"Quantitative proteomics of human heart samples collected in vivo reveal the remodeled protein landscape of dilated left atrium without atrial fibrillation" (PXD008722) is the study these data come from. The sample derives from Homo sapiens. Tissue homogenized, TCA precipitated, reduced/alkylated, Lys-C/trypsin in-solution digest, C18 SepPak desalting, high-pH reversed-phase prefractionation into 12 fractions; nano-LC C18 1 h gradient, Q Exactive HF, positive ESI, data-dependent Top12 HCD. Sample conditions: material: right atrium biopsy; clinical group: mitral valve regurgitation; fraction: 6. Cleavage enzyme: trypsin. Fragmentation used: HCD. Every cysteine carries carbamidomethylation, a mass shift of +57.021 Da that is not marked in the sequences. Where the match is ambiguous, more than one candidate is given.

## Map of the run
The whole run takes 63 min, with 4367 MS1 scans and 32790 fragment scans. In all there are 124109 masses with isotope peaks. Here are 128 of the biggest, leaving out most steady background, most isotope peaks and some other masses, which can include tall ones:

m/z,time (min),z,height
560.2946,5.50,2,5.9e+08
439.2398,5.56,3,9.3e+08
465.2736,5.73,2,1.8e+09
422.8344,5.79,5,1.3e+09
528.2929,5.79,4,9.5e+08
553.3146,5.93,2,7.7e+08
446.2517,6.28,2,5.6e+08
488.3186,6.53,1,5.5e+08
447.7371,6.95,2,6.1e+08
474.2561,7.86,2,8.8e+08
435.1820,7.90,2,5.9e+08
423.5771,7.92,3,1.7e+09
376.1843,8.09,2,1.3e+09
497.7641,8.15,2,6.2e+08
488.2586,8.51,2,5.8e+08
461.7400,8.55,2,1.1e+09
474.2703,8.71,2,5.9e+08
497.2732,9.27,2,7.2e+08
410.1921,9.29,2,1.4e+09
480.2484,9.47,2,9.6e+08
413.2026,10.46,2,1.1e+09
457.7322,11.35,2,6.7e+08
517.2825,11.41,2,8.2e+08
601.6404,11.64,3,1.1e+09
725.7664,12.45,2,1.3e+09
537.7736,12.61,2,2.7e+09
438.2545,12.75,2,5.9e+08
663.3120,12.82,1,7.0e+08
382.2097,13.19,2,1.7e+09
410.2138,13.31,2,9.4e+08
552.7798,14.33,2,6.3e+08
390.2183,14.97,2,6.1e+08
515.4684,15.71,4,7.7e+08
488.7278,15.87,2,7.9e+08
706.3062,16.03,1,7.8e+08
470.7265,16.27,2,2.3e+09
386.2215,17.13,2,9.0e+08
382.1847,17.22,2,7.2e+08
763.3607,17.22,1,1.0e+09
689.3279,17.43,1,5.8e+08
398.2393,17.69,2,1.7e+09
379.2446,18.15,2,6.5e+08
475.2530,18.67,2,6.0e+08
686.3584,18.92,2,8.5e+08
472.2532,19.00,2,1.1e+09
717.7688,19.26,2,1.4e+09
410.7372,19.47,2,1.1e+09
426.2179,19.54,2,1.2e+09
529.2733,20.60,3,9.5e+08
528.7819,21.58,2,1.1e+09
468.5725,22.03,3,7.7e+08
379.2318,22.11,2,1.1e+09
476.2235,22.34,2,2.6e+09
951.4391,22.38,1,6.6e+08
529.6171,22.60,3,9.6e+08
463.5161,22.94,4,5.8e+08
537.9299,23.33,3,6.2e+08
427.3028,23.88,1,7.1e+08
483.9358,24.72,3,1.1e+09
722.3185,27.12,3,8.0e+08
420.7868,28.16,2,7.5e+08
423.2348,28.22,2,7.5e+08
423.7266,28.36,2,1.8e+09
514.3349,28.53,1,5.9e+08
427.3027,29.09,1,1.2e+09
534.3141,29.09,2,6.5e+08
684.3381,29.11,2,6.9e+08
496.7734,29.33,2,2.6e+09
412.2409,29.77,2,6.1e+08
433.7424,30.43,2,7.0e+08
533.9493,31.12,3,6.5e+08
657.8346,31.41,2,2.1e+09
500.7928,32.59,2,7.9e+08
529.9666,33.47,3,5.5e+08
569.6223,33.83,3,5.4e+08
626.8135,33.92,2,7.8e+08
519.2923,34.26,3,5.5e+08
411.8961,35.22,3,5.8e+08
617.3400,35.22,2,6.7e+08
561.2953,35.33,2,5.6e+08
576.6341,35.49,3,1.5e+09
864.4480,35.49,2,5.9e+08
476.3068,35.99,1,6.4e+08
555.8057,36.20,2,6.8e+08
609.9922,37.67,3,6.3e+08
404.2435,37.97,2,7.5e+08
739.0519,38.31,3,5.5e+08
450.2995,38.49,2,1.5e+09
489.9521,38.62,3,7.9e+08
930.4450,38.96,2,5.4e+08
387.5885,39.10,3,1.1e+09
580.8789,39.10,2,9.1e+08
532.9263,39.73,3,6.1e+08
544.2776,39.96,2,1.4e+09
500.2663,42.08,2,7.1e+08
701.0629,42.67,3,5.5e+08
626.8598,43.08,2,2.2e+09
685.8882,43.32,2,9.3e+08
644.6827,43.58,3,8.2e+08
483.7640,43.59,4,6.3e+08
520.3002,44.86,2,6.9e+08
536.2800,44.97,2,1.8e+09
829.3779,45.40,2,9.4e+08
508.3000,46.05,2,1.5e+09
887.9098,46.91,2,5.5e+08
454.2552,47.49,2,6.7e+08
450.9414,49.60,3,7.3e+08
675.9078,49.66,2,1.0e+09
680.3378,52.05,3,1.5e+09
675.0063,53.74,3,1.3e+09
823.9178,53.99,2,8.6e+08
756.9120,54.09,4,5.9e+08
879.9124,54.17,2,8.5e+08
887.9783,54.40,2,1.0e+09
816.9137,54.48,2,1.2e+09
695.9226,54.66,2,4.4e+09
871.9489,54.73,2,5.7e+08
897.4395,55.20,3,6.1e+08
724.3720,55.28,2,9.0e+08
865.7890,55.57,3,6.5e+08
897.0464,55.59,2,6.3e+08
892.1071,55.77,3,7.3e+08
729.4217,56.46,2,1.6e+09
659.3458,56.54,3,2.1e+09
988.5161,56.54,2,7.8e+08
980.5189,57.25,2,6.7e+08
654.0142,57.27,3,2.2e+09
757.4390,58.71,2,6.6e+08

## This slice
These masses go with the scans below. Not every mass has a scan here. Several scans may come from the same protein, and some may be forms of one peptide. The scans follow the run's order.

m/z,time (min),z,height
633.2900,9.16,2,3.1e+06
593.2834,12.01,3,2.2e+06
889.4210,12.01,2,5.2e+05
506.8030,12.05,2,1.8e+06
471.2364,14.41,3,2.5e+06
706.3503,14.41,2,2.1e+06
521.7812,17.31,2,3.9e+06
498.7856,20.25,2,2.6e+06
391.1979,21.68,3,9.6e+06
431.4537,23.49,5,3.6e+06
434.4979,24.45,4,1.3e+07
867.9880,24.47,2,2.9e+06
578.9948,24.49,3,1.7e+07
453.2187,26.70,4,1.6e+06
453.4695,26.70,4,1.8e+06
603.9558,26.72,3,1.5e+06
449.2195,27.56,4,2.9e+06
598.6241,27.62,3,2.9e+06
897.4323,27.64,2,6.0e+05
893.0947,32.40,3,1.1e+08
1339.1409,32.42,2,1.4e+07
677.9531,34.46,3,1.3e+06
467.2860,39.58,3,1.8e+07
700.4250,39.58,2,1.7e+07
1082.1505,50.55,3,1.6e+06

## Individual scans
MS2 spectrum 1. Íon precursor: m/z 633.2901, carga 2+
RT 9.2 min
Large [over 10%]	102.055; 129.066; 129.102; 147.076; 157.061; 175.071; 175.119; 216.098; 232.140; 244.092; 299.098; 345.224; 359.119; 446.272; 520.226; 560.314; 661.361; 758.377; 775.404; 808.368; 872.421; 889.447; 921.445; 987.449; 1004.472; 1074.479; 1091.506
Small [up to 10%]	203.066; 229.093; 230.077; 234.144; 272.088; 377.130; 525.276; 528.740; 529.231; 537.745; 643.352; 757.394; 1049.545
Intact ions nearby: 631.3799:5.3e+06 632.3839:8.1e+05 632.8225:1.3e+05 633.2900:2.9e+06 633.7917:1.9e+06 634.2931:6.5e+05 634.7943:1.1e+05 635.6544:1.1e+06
Ion assignments: 147.076 = a2, 157.061 = b2-H2O, 175.071 = b2, 175.119 = y1, 203.066 = int. SD, 216.098 = int. NT, 229.093 = int. NN, 230.077 = int. DN, 232.140 = y2, 244.092 = b3-H2O, 345.224 = y3, 359.119 = b4-H2O, 377.130 = b4, 446.272 = y4, 537.745 = y10-NH3++, 560.314 = y5, 643.352 = y6-H2O, 661.361 = y6, 757.394 = y7-H2O, 758.377 = y7-NH3, 775.404 = y7, 872.421 = y8-NH3, 889.447 = y8, 987.449 = y9-NH3, 1004.472 = y9, 1074.479 = y10-NH3, 1091.506 = y10
Rank 1: SSSDNNTNTLGR
Probability correct: 0.99
Not ruled out: none found

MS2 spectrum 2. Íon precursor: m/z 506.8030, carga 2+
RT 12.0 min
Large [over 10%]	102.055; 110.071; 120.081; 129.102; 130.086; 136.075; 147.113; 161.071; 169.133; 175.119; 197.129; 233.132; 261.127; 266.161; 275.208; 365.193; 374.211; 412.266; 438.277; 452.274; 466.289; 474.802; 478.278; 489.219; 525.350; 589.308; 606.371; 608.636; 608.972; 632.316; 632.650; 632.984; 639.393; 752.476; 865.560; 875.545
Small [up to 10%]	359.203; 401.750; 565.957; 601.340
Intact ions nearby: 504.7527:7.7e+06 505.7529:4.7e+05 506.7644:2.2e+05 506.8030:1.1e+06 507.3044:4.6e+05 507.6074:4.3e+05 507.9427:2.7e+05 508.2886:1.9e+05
Ion assignments: 110.071 = immonium H, 129.102 = y1-H2O, 130.086 = y1-NH3, 147.113 = y1, 197.129 = b2-CH4SO, 233.132 = a2, 261.127 = b2, 266.161 = int. HK, 275.208 = y2, 365.193 = int. NLH, 374.211 = b3, 412.266 = y3, 474.802 = p-CH4SO++, 478.278 = int. LNLH, 525.350 = y4, 601.340 = b5, 639.393 = y5, 752.476 = y6, 865.560 = y7
Rank 1: M(+15.99)LLNLHKK
Probability correct: 0.99
Not ruled out: none found

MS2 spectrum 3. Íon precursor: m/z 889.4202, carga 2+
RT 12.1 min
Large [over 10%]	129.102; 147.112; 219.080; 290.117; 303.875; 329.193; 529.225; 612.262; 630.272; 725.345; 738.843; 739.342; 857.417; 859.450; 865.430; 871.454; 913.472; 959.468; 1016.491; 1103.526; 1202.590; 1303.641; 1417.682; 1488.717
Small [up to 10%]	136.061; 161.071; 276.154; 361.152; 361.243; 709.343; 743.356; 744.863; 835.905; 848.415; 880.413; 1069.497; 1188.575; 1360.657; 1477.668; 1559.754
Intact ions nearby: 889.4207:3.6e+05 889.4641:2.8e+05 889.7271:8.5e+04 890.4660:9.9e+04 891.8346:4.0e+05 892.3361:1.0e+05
Ion assignments: 219.080 = b2, 290.117 = b3, 329.193 = y3, 361.152 = b4, 709.343 = y15++, 744.863 = y16++, 857.417 = p-CH4SO++, 880.413 = p-H2O++, 959.468 = y9, 1016.491 = y10, 1103.526 = y11, 1202.590 = y12, 1303.641 = y13, 1360.657 = y14, 1417.682 = y15, 1488.717 = y16, 1559.754 = y17
Rank 1: M(+15.99)AAAGGTVSGPSSACKPGR
Probability correct: 0.99
Not ruled out: none found

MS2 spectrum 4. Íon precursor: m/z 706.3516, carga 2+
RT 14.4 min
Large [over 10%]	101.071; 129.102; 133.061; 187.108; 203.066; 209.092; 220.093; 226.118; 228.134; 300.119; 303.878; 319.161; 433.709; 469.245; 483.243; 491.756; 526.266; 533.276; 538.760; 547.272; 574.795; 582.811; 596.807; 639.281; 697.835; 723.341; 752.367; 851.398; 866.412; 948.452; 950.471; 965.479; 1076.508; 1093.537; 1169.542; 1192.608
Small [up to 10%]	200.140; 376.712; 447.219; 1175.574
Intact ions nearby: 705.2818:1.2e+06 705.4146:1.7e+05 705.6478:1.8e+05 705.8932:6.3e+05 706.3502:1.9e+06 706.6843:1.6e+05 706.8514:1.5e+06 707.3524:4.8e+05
Ion assignments: 101.071 = immonium Q, 133.061 = y1, 187.108 = int. VS, 200.140 = int. LN-CO, 203.066 = y2-NH3, 220.093 = y2, 226.118 = b2-NH3, 228.134 = int. LN, 319.161 = y3, 433.709 = b8++, 447.219 = y4, 483.243 = b9++, 538.760 = b10-NH3++, 547.272 = b10++, 596.807 = b11++, 639.281 = b6, 697.835 = p-NH3++, 752.367 = b7, 866.412 = b8, 948.452 = b9-NH3, 965.479 = b9, 1076.508 = b10-NH3, 1093.537 = b10, 1175.574 = b11-NH3, 1192.608 = b11
Rank 1: NKGDSHLNVQVSN
Probability correct: 0.95
Not ruled out: none found

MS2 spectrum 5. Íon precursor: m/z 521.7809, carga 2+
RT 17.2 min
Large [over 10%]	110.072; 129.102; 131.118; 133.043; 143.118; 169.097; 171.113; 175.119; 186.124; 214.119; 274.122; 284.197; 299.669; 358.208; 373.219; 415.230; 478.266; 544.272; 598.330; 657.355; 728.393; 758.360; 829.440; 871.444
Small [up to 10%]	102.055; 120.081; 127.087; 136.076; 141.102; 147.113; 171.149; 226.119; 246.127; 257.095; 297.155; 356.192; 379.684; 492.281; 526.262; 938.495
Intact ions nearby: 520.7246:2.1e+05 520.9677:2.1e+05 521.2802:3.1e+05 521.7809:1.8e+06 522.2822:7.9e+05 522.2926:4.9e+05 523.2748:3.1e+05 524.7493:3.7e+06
Ion assignments: 129.102 = y1-H2O, 147.113 = y1, 186.124 = a2, 214.119 = b2, 297.155 = b3-H2O, 358.208 = y4, 415.230 = y5, 544.272 = y6, 657.355 = y7, 728.393 = y8, 829.440 = y9
Rank 1: NVTAIQ(+0.98)GPGGK
Probability correct: 0.99
Not ruled out: none found

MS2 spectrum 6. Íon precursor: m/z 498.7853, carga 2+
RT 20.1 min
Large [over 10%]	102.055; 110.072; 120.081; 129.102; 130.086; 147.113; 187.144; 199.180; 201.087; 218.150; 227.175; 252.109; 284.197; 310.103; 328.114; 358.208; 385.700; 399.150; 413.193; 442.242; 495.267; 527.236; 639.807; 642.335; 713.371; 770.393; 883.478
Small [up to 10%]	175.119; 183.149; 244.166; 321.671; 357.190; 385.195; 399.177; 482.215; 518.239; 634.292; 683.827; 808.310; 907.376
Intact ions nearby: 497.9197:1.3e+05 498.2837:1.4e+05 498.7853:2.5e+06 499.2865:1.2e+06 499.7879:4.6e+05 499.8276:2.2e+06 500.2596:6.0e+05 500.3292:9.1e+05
Ion assignments: 110.072 = immonium H, 120.081 = immonium F, 129.102 = y1-H2O, 130.086 = y1-NH3, 147.113 = y1, 199.180 = a2, 227.175 = b2, 244.166 = y2, 252.109 = int. HN, 284.197 = b3, 321.671 = y5++, 357.190 = y6++, 358.208 = y3, 385.700 = y7++, 399.177 = int. FHN, 413.193 = int. GAFH, 442.242 = y8++, 495.267 = y4, 642.335 = y5, 713.371 = y6, 770.393 = y7, 883.478 = y8
Rank 1: LLGAFHNPK
Probability correct: 0.99
Not ruled out: none found

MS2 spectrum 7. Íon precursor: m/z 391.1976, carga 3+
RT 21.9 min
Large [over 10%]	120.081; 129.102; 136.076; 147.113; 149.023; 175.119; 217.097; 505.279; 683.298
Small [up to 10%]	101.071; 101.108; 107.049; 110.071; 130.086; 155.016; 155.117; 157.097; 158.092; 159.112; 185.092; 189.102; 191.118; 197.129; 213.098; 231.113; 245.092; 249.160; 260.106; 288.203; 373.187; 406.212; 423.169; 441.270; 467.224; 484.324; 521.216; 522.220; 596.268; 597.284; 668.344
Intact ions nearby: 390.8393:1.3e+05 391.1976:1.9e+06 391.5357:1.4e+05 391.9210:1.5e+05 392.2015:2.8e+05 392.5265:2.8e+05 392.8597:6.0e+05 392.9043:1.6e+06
Ion assignments: nothing assigned
Rank 1: no confident match

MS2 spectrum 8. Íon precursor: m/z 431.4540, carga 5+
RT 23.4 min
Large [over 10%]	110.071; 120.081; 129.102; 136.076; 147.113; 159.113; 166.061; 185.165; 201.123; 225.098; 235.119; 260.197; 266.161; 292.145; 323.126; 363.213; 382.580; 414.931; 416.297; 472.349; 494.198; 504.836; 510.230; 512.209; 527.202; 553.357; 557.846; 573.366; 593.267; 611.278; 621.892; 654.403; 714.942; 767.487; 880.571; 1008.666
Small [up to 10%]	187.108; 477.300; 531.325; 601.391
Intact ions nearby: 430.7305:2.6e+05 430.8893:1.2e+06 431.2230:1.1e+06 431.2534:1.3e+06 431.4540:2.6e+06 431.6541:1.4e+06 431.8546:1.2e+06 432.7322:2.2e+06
Ion assignments: 110.071 = immonium H, 129.102 = y1-H2O, 147.113 = y1, 159.113 = int. SV-CO, 187.108 = int. SV, 201.123 = int. IS, 225.098 = int. SH, 235.119 = int. PH, 266.161 = int. HK, 363.213 = int. PHK, 382.580 = y9+++, 414.931 = y10+++, 416.297 = y3, 494.198 = b5-H2O, 504.836 = y8++, 512.209 = b5, 553.357 = y4, 573.366 = y9++, 593.267 = b6-H2O, 611.278 = b6, 621.892 = y10++, 654.403 = y5, 714.942 = y12++, 767.487 = y6, 880.571 = y7, 1008.666 = y8
Rank 1: TSHGEVISVPHKIITHLRK via the M+1 peak
Probability correct: 0.99
Not ruled out: none found

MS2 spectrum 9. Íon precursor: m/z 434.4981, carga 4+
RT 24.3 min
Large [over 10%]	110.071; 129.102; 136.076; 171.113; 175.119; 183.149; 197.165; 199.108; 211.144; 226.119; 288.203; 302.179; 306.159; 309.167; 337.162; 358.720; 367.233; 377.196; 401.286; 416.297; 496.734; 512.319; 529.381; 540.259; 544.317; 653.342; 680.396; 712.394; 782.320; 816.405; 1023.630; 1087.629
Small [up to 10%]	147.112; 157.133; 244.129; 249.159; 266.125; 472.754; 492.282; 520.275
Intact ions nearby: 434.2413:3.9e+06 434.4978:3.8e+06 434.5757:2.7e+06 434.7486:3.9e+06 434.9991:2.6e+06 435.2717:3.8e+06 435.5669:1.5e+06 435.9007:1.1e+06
Ion assignments: 110.071 = immonium H, 129.102 = y1-H2O, 147.112 = y1, 171.113 = a2, 199.108 = b2, 266.125 = int. AGH, 337.162 = int. AAGH, 416.297 = y3, 512.319 = y9-CH4SO++, 529.381 = y4, 544.317 = y9++, 680.396 = y13-CH4SO++, 712.394 = y13++, 1023.630 = y9-CH4SO, 1087.629 = y9
Rank 1: TPIAAGHPSM(+15.99)NLLLRK
Probability correct: 0.90
Not ruled out: none found

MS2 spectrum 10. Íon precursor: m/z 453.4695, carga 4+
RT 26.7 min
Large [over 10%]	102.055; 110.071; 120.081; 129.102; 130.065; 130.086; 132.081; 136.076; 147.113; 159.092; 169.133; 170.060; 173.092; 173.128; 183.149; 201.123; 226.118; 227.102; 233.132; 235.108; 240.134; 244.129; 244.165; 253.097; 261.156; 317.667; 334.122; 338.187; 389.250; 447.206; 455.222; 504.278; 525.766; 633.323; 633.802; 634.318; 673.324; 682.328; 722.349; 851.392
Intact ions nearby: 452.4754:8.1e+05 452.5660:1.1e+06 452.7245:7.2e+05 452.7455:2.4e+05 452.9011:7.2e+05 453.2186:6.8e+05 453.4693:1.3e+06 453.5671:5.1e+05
Ion assignments: 102.055 = immonium E, 129.102 = y1-H2O, 130.086 = y1-NH3, 147.113 = y1, 159.092 = immonium W, 244.129 = y2-NH3, 261.156 = y2, 334.122 = b2, 389.250 = y3, 447.206 = b3, 455.222 = y12+++, 504.278 = y4, 525.766 = y9++, 633.802 = y11++, 673.324 = y12-H2O++, 682.328 = y12++, 722.349 = y6, 851.392 = y7
Rank 1: WM(+15.99)IPSEAKESMDKNK via the M+1 peak
Probability correct: 0.95
Not ruled out: none found

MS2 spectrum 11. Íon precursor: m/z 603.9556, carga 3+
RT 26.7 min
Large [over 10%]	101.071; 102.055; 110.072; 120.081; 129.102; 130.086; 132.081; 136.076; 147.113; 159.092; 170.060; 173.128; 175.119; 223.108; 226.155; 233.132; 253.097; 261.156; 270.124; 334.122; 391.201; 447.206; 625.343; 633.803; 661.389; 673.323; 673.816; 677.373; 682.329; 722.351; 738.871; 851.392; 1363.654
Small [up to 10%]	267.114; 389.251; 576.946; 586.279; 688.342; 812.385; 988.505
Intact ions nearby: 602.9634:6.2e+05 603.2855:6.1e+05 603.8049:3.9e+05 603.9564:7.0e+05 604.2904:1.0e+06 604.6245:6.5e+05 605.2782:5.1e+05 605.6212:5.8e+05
Ion assignments: 102.055 = immonium E, 129.102 = y1-H2O, 130.086 = y1-NH3, 147.113 = y1, 159.092 = immonium W, 261.156 = y2, 270.124 = b2-CH4SO, 334.122 = b2, 389.251 = y3, 447.206 = b3, 633.803 = y11++, 673.323 = y12-H2O++, 673.816 = y12-NH3++, 682.329 = y12++, 722.351 = y6, 738.871 = y13++, 812.385 = y14++, 851.392 = y7, 1363.654 = y12
Rank 1: WM(+15.99)IPSEAKESMDKNK
Probability correct: 0.99
Not ruled out: none found

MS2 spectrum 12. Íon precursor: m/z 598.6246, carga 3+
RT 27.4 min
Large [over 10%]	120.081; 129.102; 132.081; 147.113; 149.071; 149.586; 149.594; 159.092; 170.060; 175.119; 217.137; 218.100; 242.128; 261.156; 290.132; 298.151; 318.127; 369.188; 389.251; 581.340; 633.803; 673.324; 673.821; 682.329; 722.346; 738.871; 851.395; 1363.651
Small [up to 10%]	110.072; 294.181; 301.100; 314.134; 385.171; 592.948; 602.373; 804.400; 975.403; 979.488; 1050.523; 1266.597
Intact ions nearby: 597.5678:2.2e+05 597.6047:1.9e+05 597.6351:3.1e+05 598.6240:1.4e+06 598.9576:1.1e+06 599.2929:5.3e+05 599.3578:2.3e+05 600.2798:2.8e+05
Relative to scan 11, the neutral mass is about 15.99 Da lighter. Recurring here: scan 11's y2, y3, y6, y7, y11++, y12, y12++ and y13++. Moved by the same mass: that scan's b2 to 318.127.
Ion assignments: 129.102 = y1-H2O, 147.113 = y1, 159.092 = immonium W, 261.156 = y2, 290.132 = a2, 314.134 = int. PSE, 318.127 = b2, 385.171 = int. PSEA, 389.251 = y3, 592.948 = p-NH3+++, 633.803 = y11++, 673.324 = y12-H2O++, 673.821 = y12-NH3++, 682.329 = y12++, 722.346 = y6, 738.871 = y13++, 851.395 = y7, 979.488 = y8, 1050.523 = y9, 1266.597 = y11, 1363.651 = y12
Rank 1: WMIPSEAKESMDKNK
Probability correct: 0.99
Not ruled out: none found

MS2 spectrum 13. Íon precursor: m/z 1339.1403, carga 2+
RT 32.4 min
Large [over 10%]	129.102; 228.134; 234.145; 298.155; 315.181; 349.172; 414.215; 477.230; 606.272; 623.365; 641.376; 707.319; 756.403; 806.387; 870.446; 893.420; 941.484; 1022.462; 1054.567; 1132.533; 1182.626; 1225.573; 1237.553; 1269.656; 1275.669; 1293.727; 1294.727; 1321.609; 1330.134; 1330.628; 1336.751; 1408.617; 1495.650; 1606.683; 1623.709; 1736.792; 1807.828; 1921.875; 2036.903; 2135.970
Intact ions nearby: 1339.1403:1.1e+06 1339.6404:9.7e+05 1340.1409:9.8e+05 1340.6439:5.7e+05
Ion assignments: 129.102 = y1-H2O, 228.134 = b2, 234.145 = y2, 315.181 = int. WK, 349.172 = y3, 414.215 = b3, 477.230 = y4, 606.272 = y5, 623.365 = b5-H2O, 641.376 = b5, 707.319 = y6, 756.403 = b6, 806.387 = y7, 870.446 = b7, 893.420 = y8, 941.484 = b8, 1022.462 = y9, 1054.567 = b9, 1132.533 = y21++, 1182.626 = b10, 1225.573 = y22++, 1237.553 = y11, 1269.656 = b11, 1330.134 = p-H2O++, 1330.628 = p-NH3++, 1408.617 = y13, 1495.650 = y14, 1606.683 = y15-NH3, 1623.709 = y15, 1736.792 = y16, 1807.828 = y17, 1921.875 = y18, 2036.903 = y19, 2135.970 = y20
Rank 1: VQWKVDNALQSGNSQESVTEQDSK
Probability correct: 0.99
Not ruled out: none found

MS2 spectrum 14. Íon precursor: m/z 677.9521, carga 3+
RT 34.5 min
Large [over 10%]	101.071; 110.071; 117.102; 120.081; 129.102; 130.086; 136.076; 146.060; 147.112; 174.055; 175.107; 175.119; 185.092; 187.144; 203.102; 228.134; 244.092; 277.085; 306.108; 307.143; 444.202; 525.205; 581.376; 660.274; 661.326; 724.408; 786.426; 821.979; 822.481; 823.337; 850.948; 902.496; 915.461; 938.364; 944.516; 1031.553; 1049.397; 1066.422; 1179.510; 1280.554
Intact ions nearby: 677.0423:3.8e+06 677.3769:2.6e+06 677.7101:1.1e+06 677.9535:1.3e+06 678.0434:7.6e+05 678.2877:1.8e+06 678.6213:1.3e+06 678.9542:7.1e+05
Ion assignments: 101.071 = immonium Q, 110.071 = immonium H, 129.102 = y1-H2O, 130.086 = y1-NH3, 136.076 = immonium Y, 147.112 = y1, 244.092 = int. QD, 277.085 = int. M(+15.99)E, 306.108 = b2, 307.143 = y2, 444.202 = y3, 525.205 = y8-NH3++, 660.274 = y5, 823.337 = y6, 938.364 = y7, 1049.397 = y8-NH3, 1066.422 = y8, 1179.510 = y9, 1280.554 = y10
Rank 1: SW(+31.99)M(+15.99)EGLTLQDYSEHCK
Probability correct: 0.90
Not ruled out: none found

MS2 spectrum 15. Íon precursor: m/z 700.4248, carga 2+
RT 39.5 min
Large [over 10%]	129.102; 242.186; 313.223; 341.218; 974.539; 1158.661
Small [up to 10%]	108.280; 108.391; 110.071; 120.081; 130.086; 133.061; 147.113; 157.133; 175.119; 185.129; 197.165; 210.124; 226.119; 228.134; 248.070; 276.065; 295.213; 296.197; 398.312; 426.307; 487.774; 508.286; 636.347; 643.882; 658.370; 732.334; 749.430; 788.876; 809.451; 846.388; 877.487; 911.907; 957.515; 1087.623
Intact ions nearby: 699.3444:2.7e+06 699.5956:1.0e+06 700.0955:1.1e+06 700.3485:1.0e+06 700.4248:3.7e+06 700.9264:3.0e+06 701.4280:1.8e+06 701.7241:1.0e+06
Ion assignments: 157.133 = int. AI-CO, 175.119 = y1, 185.129 = int. AI, 226.119 = int. PQ, 242.186 = b2, 295.213 = b3-H2O, 296.197 = b3-NH3, 313.223 = b3, 398.312 = a4, 426.307 = b4, 487.774 = y8++, 508.286 = y4, 636.347 = y5, 643.882 = y11++, 749.430 = y6, 877.487 = y7, 957.515 = y8-NH3, 974.539 = y8, 1087.623 = y9, 1158.661 = y10
Rank 1: IKAIPQLQGYLR
Probability correct: 0.99
Not ruled out: none found

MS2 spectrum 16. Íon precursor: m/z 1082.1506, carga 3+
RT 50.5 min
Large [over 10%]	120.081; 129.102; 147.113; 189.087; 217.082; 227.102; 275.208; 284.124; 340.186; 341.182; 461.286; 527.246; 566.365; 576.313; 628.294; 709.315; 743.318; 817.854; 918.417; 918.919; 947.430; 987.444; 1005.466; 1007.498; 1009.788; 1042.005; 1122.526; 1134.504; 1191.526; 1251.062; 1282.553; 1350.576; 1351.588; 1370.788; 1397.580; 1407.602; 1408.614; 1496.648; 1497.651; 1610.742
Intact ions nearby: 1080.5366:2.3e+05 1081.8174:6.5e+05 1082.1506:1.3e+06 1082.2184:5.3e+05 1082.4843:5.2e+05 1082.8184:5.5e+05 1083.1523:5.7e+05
Ion assignments: 120.081 = immonium F, 129.102 = y1-H2O, 147.113 = y1, 189.087 = a2, 217.082 = b2, 227.102 = int. EP, 275.208 = y2, 284.124 = int. ADP, 340.186 = int. PEI, 341.182 = int. PDK, 461.286 = y3, 527.246 = int. PDKAD, 576.313 = y4, 628.294 = b6, 743.318 = b7, 918.417 = y15++, 918.919 = y15++ isotope, 987.444 = b9, 1007.498 = y8, 1122.526 = y9, 1282.553 = y10, 1350.576 = b12, 1351.588 = b12 isotope, 1397.580 = y11, 1407.602 = b13, 1408.614 = b13 isotope, 1496.648 = y12, 1497.651 = y12 isotope
Rank 1: SEPDKADPFSFEGPEIVDCDGCTIDWKK via the M+2 peak
Probability correct: 0.99
Not ruled out: none found

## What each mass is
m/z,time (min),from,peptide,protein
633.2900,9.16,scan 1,SSSDNNTNTLGR,HECTD1
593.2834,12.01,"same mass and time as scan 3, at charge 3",M(+15.99)AAAGGTVSGPSSACKPGR,HECTD1
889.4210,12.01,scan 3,M(+15.99)AAAGGTVSGPSSACKPGR,HECTD1
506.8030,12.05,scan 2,M(+15.99)LLNLHKK,PSMD14
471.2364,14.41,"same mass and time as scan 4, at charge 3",NKGDSHLNVQVSN,MTDH
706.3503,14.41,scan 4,NKGDSHLNVQVSN,MTDH
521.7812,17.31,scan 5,NVTAIQ(+0.98)GPGGK,IDH3A
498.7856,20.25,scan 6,LLGAFHNPK,IDH3A
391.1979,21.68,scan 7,unlabelled,-
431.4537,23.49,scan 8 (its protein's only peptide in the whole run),TSHGEVISVPHKIITHLRK via the M+1 peak,MTX1 (rests on one peptide)
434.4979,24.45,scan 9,TPIAAGHPSM(+15.99)NLLLRK,IDH3A
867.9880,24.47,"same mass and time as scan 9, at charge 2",TPIAAGHPSM(+15.99)NLLLRK,IDH3A
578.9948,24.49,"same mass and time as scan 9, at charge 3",TPIAAGHPSM(+15.99)NLLLRK,IDH3A
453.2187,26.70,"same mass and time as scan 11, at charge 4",WM(+15.99)IPSEAKESMDKNK,IDH3A
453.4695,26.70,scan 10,WM(+15.99)IPSEAKESMDKNK via the M+1 peak,IDH3A
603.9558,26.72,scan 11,WM(+15.99)IPSEAKESMDKNK,IDH3A
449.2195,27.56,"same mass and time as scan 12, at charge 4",WMIPSEAKESMDKNK,IDH3A
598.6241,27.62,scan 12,WMIPSEAKESMDKNK,IDH3A
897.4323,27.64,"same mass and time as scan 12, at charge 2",WMIPSEAKESMDKNK,IDH3A
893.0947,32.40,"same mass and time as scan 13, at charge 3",VQWKVDNALQSGNSQESVTEQDSK,IGKC (or a close relative)
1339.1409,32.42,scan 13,VQWKVDNALQSGNSQESVTEQDSK,IGKC (or a close relative)
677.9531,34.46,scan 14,SW(+31.99)M(+15.99)EGLTLQDYSEHCK,PSMD14
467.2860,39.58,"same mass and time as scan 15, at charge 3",IKAIPQLQGYLR,RPL6
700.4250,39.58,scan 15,IKAIPQLQGYLR,RPL6
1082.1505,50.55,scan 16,SEPDKADPFSFEGPEIVDCDGCTIDWKK via the M+2 peak,NAP1L4

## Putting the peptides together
- Scans 1 and 3: 2 peptides of E3 ubiquitin-protein ligase HECTD1 (HECTD1, Q9ULT8). These scans cover residues 240-258 and 1569-1580 of its 2610 residues.
- Scans 2 and 14: 2 peptides of 26S proteasome non-ATPase regulatory subunit 14 (PSMD14, O00487). These scans cover residues 216-239 of its 310 residues.
- Scans 5, 6, 9, 10, 11 and 12: 4 peptides of Isocitrate dehydrogenase [NAD] subunit alpha, mitochondrial (IDH3A, P50213). These scans cover residues 13-21, 67-92 and 101-116 of its 366 residues.